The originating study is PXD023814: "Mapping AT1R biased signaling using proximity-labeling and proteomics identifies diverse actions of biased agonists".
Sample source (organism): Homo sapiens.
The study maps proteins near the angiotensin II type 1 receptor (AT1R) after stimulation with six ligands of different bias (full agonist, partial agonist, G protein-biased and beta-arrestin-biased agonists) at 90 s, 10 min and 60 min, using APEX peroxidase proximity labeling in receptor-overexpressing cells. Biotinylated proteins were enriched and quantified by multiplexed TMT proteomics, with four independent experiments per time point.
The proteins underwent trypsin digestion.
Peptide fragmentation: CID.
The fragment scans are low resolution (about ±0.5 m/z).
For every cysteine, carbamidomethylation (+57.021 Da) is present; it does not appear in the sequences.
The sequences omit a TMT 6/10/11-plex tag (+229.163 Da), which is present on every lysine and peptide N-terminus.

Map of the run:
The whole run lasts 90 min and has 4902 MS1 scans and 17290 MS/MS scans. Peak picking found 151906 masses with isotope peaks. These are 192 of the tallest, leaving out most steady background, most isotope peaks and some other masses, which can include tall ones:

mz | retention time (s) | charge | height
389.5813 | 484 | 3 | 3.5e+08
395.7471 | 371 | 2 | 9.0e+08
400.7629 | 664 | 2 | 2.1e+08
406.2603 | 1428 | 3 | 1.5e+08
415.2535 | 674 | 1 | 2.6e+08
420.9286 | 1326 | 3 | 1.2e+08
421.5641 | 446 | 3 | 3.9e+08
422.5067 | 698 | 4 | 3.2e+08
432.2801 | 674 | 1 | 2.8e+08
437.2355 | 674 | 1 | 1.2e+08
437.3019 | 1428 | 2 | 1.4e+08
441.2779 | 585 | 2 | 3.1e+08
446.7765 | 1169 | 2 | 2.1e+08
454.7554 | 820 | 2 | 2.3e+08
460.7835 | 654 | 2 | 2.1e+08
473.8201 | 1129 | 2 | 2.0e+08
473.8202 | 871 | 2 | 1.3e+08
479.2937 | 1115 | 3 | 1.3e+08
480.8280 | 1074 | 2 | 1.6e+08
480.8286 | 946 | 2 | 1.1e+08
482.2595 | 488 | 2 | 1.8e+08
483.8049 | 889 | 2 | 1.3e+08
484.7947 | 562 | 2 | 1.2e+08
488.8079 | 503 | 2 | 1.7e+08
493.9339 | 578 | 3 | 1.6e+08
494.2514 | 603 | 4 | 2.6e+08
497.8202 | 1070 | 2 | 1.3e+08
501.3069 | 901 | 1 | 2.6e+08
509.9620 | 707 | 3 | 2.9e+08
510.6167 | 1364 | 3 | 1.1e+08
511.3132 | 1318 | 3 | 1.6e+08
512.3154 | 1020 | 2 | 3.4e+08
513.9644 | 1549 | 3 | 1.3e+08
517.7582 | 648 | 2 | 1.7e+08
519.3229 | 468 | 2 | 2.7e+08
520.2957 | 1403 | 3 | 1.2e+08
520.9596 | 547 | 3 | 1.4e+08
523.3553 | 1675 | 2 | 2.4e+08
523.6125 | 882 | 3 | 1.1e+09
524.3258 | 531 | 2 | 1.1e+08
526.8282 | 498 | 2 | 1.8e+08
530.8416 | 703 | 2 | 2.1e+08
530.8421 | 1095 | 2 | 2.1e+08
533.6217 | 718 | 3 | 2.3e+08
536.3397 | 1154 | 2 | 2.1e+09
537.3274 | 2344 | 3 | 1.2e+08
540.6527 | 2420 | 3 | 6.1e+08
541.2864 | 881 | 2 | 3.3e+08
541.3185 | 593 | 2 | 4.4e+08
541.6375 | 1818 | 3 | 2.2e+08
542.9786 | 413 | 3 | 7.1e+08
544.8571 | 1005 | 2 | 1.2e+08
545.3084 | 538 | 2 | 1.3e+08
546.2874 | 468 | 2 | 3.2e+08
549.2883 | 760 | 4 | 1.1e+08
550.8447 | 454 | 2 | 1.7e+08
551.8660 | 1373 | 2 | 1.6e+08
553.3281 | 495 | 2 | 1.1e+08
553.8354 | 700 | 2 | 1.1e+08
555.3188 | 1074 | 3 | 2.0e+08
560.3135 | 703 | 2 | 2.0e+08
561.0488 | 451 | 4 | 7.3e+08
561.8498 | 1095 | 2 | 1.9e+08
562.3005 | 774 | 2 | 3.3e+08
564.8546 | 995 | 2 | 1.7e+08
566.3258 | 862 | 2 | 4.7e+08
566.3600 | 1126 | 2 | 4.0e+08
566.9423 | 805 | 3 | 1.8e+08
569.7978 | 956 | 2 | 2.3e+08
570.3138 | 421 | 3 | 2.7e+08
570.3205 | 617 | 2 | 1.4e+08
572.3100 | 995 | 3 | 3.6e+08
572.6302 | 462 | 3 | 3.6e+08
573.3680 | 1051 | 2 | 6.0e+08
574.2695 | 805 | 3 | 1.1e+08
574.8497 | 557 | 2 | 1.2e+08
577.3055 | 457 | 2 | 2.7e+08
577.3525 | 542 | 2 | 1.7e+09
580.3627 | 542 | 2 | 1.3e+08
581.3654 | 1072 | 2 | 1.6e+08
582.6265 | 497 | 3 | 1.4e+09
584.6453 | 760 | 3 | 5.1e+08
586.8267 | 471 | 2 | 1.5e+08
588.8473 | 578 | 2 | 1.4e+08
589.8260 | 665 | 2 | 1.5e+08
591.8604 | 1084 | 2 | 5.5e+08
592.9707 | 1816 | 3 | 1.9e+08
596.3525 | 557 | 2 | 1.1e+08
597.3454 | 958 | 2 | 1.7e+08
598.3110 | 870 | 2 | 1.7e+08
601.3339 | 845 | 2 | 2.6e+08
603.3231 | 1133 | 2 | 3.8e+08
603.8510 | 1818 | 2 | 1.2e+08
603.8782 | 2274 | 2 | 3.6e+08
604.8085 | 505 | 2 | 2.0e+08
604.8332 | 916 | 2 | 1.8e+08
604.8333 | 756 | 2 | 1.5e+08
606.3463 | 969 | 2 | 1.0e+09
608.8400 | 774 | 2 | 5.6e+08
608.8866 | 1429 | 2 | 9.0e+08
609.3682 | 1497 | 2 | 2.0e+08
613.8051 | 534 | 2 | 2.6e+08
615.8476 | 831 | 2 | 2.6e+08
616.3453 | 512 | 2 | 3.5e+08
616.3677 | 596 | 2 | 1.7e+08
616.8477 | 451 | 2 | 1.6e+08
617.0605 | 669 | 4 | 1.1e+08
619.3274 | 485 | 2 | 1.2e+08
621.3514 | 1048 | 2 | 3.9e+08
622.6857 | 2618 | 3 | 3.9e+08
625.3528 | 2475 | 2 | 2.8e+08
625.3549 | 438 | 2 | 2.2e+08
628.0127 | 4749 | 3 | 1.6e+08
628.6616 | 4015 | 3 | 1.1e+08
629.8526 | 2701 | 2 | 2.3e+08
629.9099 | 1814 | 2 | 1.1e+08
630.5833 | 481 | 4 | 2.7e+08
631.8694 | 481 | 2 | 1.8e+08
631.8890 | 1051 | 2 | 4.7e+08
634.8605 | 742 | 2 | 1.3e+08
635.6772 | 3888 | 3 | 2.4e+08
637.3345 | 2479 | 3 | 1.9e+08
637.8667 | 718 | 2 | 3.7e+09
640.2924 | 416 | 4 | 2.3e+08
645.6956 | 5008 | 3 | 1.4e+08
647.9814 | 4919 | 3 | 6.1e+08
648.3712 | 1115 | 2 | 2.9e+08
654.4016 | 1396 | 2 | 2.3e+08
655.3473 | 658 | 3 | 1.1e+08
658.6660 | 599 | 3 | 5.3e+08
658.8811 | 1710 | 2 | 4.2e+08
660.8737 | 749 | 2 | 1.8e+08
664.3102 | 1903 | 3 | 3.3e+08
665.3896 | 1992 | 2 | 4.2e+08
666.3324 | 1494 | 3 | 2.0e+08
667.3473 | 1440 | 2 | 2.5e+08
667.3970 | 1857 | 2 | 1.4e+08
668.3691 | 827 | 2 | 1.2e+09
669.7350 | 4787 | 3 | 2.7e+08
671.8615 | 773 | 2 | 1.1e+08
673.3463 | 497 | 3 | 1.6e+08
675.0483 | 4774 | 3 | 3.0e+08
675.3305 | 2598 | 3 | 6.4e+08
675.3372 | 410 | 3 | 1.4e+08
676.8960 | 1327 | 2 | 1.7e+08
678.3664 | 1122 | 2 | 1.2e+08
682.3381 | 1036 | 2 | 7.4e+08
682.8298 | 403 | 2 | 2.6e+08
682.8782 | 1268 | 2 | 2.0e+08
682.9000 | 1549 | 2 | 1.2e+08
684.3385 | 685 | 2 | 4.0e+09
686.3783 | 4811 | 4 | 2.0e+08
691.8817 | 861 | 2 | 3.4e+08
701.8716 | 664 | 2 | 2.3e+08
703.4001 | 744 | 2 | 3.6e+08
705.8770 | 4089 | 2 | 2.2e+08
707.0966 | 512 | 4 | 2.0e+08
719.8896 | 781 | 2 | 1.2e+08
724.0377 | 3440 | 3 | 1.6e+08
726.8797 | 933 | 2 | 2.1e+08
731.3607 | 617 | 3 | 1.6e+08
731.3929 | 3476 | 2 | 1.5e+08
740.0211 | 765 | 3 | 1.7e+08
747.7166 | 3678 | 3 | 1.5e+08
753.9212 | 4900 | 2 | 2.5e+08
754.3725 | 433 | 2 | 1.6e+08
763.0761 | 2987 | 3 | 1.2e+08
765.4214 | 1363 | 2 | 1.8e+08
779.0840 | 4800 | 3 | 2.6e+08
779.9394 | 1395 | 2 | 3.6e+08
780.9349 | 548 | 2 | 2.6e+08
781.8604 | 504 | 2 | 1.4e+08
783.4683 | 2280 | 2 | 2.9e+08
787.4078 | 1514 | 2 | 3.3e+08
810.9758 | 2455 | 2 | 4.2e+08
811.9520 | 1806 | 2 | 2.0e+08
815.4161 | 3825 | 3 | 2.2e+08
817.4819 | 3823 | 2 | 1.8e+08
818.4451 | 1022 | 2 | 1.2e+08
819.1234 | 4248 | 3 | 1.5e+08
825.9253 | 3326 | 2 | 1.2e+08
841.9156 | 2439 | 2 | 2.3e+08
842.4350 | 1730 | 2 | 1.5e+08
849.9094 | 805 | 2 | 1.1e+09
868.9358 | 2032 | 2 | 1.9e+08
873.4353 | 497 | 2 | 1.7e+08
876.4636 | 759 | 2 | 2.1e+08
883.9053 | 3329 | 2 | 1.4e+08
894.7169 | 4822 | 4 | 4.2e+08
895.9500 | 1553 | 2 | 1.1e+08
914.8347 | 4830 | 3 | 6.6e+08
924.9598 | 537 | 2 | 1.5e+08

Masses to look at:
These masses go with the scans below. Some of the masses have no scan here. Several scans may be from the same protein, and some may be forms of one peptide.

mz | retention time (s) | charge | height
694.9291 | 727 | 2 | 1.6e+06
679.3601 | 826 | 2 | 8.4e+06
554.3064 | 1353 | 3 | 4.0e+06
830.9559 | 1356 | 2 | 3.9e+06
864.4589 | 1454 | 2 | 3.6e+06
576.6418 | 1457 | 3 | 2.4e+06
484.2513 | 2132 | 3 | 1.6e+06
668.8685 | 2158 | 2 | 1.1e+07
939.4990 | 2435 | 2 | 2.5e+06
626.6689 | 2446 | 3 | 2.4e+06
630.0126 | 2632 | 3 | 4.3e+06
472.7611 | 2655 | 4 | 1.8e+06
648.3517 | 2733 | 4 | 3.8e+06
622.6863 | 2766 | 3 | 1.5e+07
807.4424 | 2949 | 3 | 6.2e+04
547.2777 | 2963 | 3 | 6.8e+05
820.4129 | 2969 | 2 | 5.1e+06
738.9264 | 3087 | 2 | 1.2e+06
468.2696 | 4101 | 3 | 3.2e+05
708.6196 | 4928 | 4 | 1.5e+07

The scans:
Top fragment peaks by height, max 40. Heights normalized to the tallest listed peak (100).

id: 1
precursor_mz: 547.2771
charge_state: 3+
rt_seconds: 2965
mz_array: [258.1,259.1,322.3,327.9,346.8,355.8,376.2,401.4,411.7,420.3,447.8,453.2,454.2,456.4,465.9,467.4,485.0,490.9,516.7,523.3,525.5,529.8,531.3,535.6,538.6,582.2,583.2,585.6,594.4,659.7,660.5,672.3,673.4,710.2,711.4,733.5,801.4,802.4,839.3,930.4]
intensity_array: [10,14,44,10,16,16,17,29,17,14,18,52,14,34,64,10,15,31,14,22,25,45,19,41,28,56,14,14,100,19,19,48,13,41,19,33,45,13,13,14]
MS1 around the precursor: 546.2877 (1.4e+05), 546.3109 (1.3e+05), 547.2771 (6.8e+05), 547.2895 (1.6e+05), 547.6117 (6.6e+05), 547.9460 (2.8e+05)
Fragment assignments: {"y2": 322.3, "y3": 453.2, "y4": 582.2, "y5": 710.2, "y5^2": 355.8, "y6": 839.3, "y6^2": 420.3, "y7^2": 485.0, "b2": 456.4, "b4": 672.3, "b5": 801.4, "b5^2": 401.4, "b6": 930.4, "b6^2": 465.9, "b7^2": 529.8, "b8^2": 594.4, "b9^2": 659.7, "b10^2": 733.5, "y3 13C": 454.2, "y4 13C": 583.2, "b4 13C": 673.4, "y5 13C": 711.4, "b5 13C": 802.4}
Peptide: ILSEEEQEMFR
Assignment confidence: 99%
Source protein: Serine/threonine-protein kinase N2 (PKN2, Q16513)

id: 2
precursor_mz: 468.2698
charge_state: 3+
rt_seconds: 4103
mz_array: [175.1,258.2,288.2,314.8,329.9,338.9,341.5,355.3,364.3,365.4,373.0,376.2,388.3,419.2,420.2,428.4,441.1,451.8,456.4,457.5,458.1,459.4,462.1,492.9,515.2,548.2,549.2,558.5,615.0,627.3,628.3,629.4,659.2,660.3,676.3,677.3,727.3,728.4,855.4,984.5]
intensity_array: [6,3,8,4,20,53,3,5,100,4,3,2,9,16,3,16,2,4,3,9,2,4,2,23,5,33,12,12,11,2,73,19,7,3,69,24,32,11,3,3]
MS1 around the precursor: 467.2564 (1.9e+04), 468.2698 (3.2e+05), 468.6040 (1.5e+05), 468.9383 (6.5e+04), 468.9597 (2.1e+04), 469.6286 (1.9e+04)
Fragment assignments: {"y1": 175.1, "y2": 288.2, "y3": 419.2, "y4": 548.2, "y5": 676.3, "y5^2": 338.9, "y6^2": 388.3, "b3": 515.2, "b4": 628.3, "b5": 727.3, "b5^2": 364.3, "b6": 855.4, "b6^2": 428.4, "b7": 984.5, "b7^2": 492.9, "b9^2": 615.0, "b5-H2O^2": 355.3, "b8^2 or y9^2": 558.5, "y3 13C": 420.2, "y4 13C": 549.2, "b4 13C": 629.4, "y5 13C": 677.3, "b5 13C": 728.4}
Peptide: GLDLVQEMIR
Assignment confidence: 99%
Source protein: Propionyl-CoA carboxylase alpha chain, mitochondrial (PCCA, P05165)

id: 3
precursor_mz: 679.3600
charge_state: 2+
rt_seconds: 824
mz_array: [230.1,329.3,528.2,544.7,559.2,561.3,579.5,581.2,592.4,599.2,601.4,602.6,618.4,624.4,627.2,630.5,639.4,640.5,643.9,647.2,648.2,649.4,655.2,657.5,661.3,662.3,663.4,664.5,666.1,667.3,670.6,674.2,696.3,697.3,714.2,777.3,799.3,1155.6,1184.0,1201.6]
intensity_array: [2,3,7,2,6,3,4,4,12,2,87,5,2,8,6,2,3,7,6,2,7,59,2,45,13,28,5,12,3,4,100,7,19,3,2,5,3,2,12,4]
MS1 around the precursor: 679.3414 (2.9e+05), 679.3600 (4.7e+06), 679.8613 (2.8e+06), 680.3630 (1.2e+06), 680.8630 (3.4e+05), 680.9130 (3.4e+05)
Fragment assignments: {"y5": 561.3, "y6": 662.3, "y7": 777.3, "b1": 329.3, "b3": 581.2, "b4": 696.3, "a9": 1155.6, "precursor-H2O^2": 670.6, "y6 13C": 663.4, "b4 13C": 697.3}
Peptide: VTEDTSSVLR plus a sodium ion in place of a proton (+21.982 Da), site not determined
Assignment confidence: 90%
Source protein: Propionyl-CoA carboxylase alpha chain, mitochondrial (PCCA, P05165)

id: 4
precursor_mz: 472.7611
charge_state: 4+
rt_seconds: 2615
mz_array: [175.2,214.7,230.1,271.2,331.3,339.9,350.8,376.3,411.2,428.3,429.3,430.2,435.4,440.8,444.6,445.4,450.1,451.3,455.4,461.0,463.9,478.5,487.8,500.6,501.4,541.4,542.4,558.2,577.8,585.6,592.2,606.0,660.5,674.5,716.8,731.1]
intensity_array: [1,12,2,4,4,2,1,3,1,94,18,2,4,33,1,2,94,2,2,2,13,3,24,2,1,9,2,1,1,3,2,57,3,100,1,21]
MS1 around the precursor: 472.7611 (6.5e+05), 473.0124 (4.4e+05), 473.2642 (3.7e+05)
Fragment assignments: {"y3": 331.3, "y4": 428.3, "y4^2": 214.7, "y5": 541.4, "y5^2": 271.2, "y6^2": 339.9, "b8^2": 606.0, "b9^2": 674.5, "b10^2": 731.1, "y6-H2O": 660.5, "y4 13C": 429.3, "y5 13C": 542.4}
Peptide: LSQYQEPLHLPGVR with a sodium ion in place of a proton (+21.982 Da); the site is not settled
Assignment confidence: 90%
Source protein: Propionyl-CoA carboxylase alpha chain, mitochondrial (PCCA, P05165)

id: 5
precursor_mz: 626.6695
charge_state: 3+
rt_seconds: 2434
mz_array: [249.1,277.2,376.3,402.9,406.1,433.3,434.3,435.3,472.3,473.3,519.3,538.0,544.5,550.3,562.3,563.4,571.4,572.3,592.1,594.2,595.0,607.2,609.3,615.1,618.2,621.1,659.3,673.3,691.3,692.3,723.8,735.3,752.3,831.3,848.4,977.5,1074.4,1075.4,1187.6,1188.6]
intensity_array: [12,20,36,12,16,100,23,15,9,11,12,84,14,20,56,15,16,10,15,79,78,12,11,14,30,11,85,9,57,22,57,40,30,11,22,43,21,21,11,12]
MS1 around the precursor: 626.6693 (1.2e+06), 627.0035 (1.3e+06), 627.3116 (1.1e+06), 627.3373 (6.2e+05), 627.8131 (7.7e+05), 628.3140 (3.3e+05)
Fragment assignments: {"y1": 376.3, "y2": 433.3, "y3": 562.3, "y4": 691.3, "y5^2": 402.9, "b2": 472.3, "b3": 571.4, "b5": 831.3, "b6^2": 473.3, "b7": 1074.4, "b7^2": 538.0, "b8": 1187.6, "b8^2": 594.2, "b9^2": 659.3, "b10^2": 723.8, "y4-H2O": 673.3, "y2 13C": 434.3, "y3 13C": 563.4, "y4 13C": 692.3}
Peptide: EIVEMNEIEEGK
Assignment confidence: 99%
Source protein: STE20-like serine/threonine-protein kinase (SLK, Q9H2G2)

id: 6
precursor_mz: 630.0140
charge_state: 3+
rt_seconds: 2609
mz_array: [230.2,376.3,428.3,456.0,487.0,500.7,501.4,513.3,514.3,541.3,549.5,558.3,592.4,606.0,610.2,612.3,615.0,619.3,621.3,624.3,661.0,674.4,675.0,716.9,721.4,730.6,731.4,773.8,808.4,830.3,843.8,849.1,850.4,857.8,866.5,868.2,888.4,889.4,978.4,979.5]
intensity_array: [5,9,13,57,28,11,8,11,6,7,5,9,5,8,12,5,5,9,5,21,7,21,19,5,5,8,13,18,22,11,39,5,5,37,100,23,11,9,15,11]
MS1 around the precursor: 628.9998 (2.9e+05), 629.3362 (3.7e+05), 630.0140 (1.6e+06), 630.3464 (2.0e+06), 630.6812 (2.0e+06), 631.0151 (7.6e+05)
Same neutral mass as scan 4, in a different charge state and at about the same time. The peaks in common include scan 4's b8^2, b9^2 and y4.
Fragment assignments: {"y4": 428.3, "y8": 888.4, "y12^3": 487.0, "y13^2": 773.8, "b3": 558.3, "b4": 721.4, "b6^2": 500.7, "b7^2": 549.5, "b8^2": 606.0, "b9^2": 674.4, "b12^2": 808.4, "b13^2": 857.8, "precursor-H2O^3": 624.3}
Peptide: LSQYQEPLHLPGVR with a sodium ion in place of a proton (+21.982 Da); the site is not settled
Assignment confidence: 90%
Source protein: Propionyl-CoA carboxylase alpha chain, mitochondrial (PCCA, P05165)

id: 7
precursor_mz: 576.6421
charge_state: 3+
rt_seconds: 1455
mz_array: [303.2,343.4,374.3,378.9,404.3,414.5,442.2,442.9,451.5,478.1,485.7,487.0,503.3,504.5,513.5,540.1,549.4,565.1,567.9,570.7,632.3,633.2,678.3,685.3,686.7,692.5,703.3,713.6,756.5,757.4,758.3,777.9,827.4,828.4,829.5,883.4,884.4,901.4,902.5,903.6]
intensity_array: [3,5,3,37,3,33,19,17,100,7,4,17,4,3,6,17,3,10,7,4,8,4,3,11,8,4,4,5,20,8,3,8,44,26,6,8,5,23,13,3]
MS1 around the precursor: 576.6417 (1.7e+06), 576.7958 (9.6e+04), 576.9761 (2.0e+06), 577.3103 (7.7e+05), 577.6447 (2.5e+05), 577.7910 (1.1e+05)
Fragment assignments: {"y2": 303.2, "y3": 374.3, "y4": 503.3, "y5": 632.3, "y6": 703.3, "y8": 901.4, "y8^2": 451.5, "y9^2": 487.0, "b5": 756.5, "b5^2": 378.9, "b6": 827.4, "b6^2": 414.5, "b13^2": 777.9, "y8-H2O": 883.4, "y8-H2O^2": 442.2, "b9-H2O^2": 540.1, "b4 or y6-H2O": 685.3, "y5 13C": 633.2, "b5 13C": 757.4, "b6 13C": 828.4, "y8 13C": 902.5}
Peptide: NLDLAAPTAEEAQR
Assignment confidence: 99%
Source protein: 1-phosphatidylinositol 4,5-bisphosphate phosphodiesterase delta-3 (PLCD3, Q8N3E9)

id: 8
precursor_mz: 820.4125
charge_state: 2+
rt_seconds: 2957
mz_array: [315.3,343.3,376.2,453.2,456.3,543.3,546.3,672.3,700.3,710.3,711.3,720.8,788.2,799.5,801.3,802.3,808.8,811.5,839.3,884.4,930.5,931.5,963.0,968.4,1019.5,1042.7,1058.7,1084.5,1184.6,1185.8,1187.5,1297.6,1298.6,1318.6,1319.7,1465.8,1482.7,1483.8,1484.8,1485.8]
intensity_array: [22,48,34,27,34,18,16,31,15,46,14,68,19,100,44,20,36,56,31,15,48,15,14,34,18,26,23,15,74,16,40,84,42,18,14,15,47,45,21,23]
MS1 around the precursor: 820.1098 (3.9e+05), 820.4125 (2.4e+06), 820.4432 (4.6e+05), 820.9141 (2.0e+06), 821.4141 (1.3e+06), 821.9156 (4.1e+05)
The same neutral mass as scan 1, in a different charge state and at about the same time. Shared peaks include scan 1's b2, b4, b5, b6, y3, y5 and y6.
Fragment assignments: {"y3": 453.2, "y5": 710.3, "y6": 839.3, "y7": 968.4, "y9": 1184.6, "y10": 1297.6, "b1": 343.3, "b2": 456.3, "b3": 543.3, "b4": 672.3, "b5": 801.3, "b6": 930.5, "b7": 1058.7, "b8": 1187.5, "b9": 1318.6, "b10": 1465.8, "a1": 315.3, "precursor-H2O^2": 811.5, "y5 13C": 711.3, "b5 13C": 802.3, "b6 13C": 931.5, "y9 13C": 1185.8, "y10 13C": 1298.6, "b9 13C": 1319.7}
Peptide: ILSEEEQEMFR
Assignment confidence: 99%
Source protein: Serine/threonine-protein kinase N2 (PKN2, Q16513)

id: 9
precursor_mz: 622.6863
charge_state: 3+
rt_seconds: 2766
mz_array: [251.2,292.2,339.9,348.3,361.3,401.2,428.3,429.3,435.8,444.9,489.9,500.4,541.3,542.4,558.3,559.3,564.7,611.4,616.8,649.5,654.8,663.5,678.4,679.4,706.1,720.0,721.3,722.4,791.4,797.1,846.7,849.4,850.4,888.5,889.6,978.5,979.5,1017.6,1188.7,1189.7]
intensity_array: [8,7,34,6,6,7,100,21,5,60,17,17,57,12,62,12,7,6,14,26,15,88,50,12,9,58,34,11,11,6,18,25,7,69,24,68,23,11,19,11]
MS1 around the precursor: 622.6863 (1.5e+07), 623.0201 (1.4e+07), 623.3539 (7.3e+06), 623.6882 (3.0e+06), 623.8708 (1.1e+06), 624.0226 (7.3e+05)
Compared with scan 4, this peptide measures about 21.98 Da lighter. The peaks in common include scan 4's y4 and y5. Moved by the same mass, divided by the ion's charge: scan 4's b9^2 to 663.5, b10^2 to 720.0.
Fragment assignments: {"y4": 428.3, "y5": 541.3, "y6": 678.4, "y7": 791.4, "y8": 888.5, "y8^2": 444.9, "y9": 1017.6, "b3": 558.3, "b4": 721.3, "b4^2": 361.3, "b5": 849.4, "b6": 978.5, "b6^2": 489.9, "b8": 1188.7, "b9^2": 663.5, "b10^2": 720.0, "b12^2": 797.1, "b13^2": 846.7, "y8-H2O^2": 435.8, "y9-H2O^2": 500.4, "y6^2 or y9^3": 339.9, "precursor-H2O^3": 616.8, "y4 13C": 429.3, "y5 13C": 542.4, "b3 13C": 559.3, "y6 13C": 679.4, "b4 13C": 722.4, "b5 13C": 850.4, "y8 13C": 889.6, "b6 13C": 979.5, "b8 13C": 1189.7}
Peptide: LSQYQEPLHLPGVR
Assignment confidence: 99%
Source protein: Propionyl-CoA carboxylase alpha chain, mitochondrial (PCCA, P05165)

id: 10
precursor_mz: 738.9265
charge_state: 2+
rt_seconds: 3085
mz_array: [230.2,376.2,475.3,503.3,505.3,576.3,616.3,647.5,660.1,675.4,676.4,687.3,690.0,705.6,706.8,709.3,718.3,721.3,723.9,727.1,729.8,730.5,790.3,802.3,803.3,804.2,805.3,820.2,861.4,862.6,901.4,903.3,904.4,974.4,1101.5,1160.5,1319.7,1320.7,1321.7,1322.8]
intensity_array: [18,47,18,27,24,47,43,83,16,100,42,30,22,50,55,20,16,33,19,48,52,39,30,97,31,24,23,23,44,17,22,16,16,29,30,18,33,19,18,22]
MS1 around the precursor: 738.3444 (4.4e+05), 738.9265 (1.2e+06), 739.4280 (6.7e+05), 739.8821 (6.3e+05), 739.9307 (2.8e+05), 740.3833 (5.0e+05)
Fragment assignments: {"y1": 376.2, "y2": 505.3, "y3": 576.3, "y4": 675.4, "y5": 790.3, "y6": 861.4, "y7": 974.4, "y8": 1160.5, "b2": 503.3, "b3": 616.3, "b4": 687.3, "b5": 802.3, "b6": 901.4, "b8": 1101.5, "a2": 475.3, "precursor-H2O^2": 729.8, "y4 13C": 676.4, "b5 13C": 803.3, "y6 13C": 862.6}
Peptide: SWLADVAEK
Assignment confidence: 99%
Source protein: Telomere length regulation protein TEL2 homolog (TELO2, Q9Y4R8)

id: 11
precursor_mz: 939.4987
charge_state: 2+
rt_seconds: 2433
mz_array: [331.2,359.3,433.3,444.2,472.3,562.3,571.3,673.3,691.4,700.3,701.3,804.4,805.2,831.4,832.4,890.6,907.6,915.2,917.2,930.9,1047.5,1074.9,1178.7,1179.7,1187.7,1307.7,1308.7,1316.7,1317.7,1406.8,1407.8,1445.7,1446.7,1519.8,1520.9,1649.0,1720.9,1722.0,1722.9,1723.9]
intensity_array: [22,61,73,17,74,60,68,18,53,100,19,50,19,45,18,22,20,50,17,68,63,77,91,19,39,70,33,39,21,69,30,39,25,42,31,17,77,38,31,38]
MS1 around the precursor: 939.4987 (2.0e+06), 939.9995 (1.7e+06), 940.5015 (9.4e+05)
The same neutral mass as scan 5, at another charge and at about the same time. Shared peaks include that scan's b2, b3, b5, b8, y2, y3 and y4.
Fragment assignments: {"y2": 433.3, "y3": 562.3, "y4": 691.4, "y5": 804.4, "y7": 1047.5, "y8": 1178.7, "y9": 1307.7, "y10": 1406.8, "y11": 1519.8, "b1": 359.3, "b2": 472.3, "b3": 571.3, "b4": 700.3, "b5": 831.4, "b8": 1187.7, "b9": 1316.7, "b10": 1445.7, "y4-H2O": 673.3, "a1": 331.2, "a2": 444.2, "precursor-H2O^2": 930.9, "b4 13C": 701.3, "y5 13C": 805.2, "b5 13C": 832.4, "y8 13C": 1179.7, "y9 13C": 1308.7, "b9 13C": 1317.7, "y10 13C": 1407.8, "b10 13C": 1446.7, "y11 13C": 1520.9}
Peptide: EIVEMNEIEEGK
Assignment confidence: 99%
Source protein: STE20-like serine/threonine-protein kinase (SLK, Q9H2G2)

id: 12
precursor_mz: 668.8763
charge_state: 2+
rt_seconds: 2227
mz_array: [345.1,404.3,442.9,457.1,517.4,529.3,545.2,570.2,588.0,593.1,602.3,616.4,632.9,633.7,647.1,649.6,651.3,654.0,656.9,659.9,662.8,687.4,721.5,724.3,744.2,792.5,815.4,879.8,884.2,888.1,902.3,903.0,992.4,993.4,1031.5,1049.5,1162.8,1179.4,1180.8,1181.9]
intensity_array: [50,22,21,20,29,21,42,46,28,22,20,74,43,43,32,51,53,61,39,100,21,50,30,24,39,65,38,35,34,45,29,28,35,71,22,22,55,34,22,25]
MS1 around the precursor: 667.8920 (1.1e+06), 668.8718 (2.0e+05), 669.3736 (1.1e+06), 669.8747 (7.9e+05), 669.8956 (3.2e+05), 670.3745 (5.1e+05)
Fragment assignments: {"y5": 593.1, "y7": 721.5, "y8": 792.5, "y10": 992.4, "b1": 345.1, "b3": 545.2, "b4": 616.4, "b5": 687.4, "b6": 744.2, "b7": 815.4, "b8": 902.3, "b9": 1049.5, "b9-H2O": 1031.5, "a2": 404.3, "a3": 517.4, "precursor-H2O^2": 659.9}
Peptide: DSLAAGASFLR
Assignment confidence: 99%
Source protein: Low-density lipoprotein receptor-related protein 11 (LRP11, Q86VZ4)

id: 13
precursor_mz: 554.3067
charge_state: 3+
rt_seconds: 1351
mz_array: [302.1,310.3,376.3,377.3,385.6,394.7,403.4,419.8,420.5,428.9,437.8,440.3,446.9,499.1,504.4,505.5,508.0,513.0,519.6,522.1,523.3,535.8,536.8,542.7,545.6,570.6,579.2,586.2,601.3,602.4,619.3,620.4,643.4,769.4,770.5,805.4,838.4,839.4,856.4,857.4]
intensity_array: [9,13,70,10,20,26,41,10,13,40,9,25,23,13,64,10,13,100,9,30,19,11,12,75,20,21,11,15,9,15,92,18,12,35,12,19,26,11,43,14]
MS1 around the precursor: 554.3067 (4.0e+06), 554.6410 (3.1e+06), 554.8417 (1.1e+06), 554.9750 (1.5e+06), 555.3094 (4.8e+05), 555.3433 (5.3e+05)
Fragment assignments: {"y1": 376.3, "y2": 504.4, "y3": 619.3, "y3^2": 310.3, "y4": 805.4, "y4^2": 403.4, "y5^2": 446.9, "b2": 440.3, "b5": 769.4, "b6": 856.4, "b6^2": 428.9, "b7^2": 522.1, "b8^2": 579.2, "b9^2": 643.4, "y3-H2O": 601.3, "b6-H2O": 838.4, "b6-H2O^2": 419.8, "b7-H2O^2": 513.0, "y8-H2O^2 or y3-NH3": 602.4, "y1 13C": 377.3, "y2 13C": 505.5, "y3 13C": 620.4, "b5 13C": 770.5, "b6-H2O 13C": 839.4, "b6 13C": 857.4}
Peptide: PISNQSWDQK
Assignment confidence: 99%
Source protein: Serine/threonine-protein kinase N2 (PKN2, Q16513)

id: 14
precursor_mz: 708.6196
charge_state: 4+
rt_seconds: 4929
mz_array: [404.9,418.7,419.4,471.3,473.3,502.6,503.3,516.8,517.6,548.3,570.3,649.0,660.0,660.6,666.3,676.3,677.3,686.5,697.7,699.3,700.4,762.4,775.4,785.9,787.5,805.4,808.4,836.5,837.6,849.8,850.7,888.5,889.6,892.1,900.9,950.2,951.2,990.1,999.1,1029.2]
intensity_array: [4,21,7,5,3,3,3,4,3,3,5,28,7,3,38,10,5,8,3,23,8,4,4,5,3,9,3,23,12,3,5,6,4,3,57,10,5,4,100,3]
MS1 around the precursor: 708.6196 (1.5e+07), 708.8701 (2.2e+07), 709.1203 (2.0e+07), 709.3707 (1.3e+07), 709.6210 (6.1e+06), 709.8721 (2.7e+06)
Fragment assignments: none made
Peptide: none found

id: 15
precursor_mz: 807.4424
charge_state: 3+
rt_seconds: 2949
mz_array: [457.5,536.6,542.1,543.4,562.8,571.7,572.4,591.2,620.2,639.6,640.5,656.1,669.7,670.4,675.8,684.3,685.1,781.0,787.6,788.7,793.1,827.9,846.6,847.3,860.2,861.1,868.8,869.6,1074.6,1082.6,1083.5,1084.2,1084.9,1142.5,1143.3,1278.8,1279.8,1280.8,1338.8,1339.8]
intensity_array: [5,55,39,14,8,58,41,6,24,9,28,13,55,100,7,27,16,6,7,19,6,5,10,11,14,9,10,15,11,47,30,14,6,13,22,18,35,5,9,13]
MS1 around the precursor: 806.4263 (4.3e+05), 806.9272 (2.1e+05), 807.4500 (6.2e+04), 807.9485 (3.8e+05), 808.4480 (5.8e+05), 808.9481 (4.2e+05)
Fragment assignments: {"y6": 684.3, "y10": 1082.6, "y10^2": 542.1, "y11^2": 591.2, "y12": 1278.8, "y13^2": 675.8, "b6": 846.6, "b8^2": 536.6, "b9": 1142.5, "b9^2": 571.7, "b10^2": 620.2, "b11": 1338.8, "b11^2": 669.7, "b15^2": 868.8, "b15-H2O^2": 860.2, "y10 13C": 1083.5}
Peptide: HSGTFSPQAPVPTTVPVVDVR
Assignment confidence: 90%
Source protein: Serine/threonine-protein kinase N2 (PKN2, Q16513)

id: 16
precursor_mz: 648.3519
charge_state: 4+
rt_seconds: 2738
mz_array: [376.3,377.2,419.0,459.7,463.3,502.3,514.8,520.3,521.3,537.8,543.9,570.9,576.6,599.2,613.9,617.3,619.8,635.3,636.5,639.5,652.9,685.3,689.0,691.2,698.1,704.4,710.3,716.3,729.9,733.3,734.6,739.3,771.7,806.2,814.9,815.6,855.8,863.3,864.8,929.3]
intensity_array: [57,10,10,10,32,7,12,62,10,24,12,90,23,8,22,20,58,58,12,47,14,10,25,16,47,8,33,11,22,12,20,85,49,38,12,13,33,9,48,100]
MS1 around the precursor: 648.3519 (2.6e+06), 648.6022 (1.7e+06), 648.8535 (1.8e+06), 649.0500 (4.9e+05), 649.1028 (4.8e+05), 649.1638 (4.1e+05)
Fragment assignments: {"y1": 376.3, "y2": 463.3, "y3": 520.3, "y4": 635.3, "y6": 863.3, "b6^2": 419.0, "b12^2": 698.1, "b13^2": 771.7, "b14^2": 814.9, "b15^2": 864.8, "b16^2": 929.3, "y3-H2O": 502.3, "y4-H2O": 617.3, "b12-H2O^2": 689.0, "y1 13C": 377.2, "y3 13C": 521.3, "y4 13C": 636.5}
Peptide: VHTVVASNNGSVFSVEVDGSK
Assignment confidence: 99%
Source protein: Propionyl-CoA carboxylase alpha chain, mitochondrial (PCCA, P05165)

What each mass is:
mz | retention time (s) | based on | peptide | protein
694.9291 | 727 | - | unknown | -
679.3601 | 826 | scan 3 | VTEDTSSVLR, carrying a sodium ion in place of a proton (+21.982 Da) at an undetermined site | PCCA
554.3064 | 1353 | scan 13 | PISNQSWDQK | PKN2
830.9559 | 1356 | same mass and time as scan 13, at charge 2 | PISNQSWDQK | PKN2
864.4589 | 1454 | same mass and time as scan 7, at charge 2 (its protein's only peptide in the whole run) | NLDLAAPTAEEAQR | PLCD3 (rests on one peptide)
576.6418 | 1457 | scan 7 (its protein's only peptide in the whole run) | NLDLAAPTAEEAQR | PLCD3 (rests on one peptide)
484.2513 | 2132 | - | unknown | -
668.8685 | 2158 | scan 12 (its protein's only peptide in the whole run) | DSLAAGASFLR | LRP11 (rests on one peptide)
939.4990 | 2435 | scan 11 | EIVEMNEIEEGK | SLK
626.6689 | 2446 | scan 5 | EIVEMNEIEEGK | SLK
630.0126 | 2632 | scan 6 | LSQYQEPLHLPGVR, carrying a sodium ion in place of a proton (+21.982 Da) at an undetermined site | PCCA
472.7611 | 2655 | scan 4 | LSQYQEPLHLPGVR plus a sodium ion in place of a proton (+21.982 Da), site not determined | PCCA
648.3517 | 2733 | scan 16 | VHTVVASNNGSVFSVEVDGSK | PCCA
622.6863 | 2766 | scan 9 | LSQYQEPLHLPGVR | PCCA
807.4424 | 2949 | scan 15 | HSGTFSPQAPVPTTVPVVDVR | PKN2
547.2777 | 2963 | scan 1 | ILSEEEQEMFR | PKN2
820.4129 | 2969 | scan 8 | ILSEEEQEMFR | PKN2
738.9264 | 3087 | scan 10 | SWLADVAEK | TELO2
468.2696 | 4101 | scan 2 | GLDLVQEMIR | PCCA
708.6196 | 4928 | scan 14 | unknown | -

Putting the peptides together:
- Scans 1, 8, 13 and 15: 3 peptides of Serine/threonine-protein kinase N2 (PKN2, Q16513). These scans cover residues 411-420, 530-550 and 965-975 of its 984 residues.
- Scans 2, 3, 4, 6, 9 and 16: 4 peptides of Propionyl-CoA carboxylase alpha chain, mitochondrial (PCCA, P05165). These scans cover residues 366-375, 417-430, 569-589 and 654-663 of its 728 residues.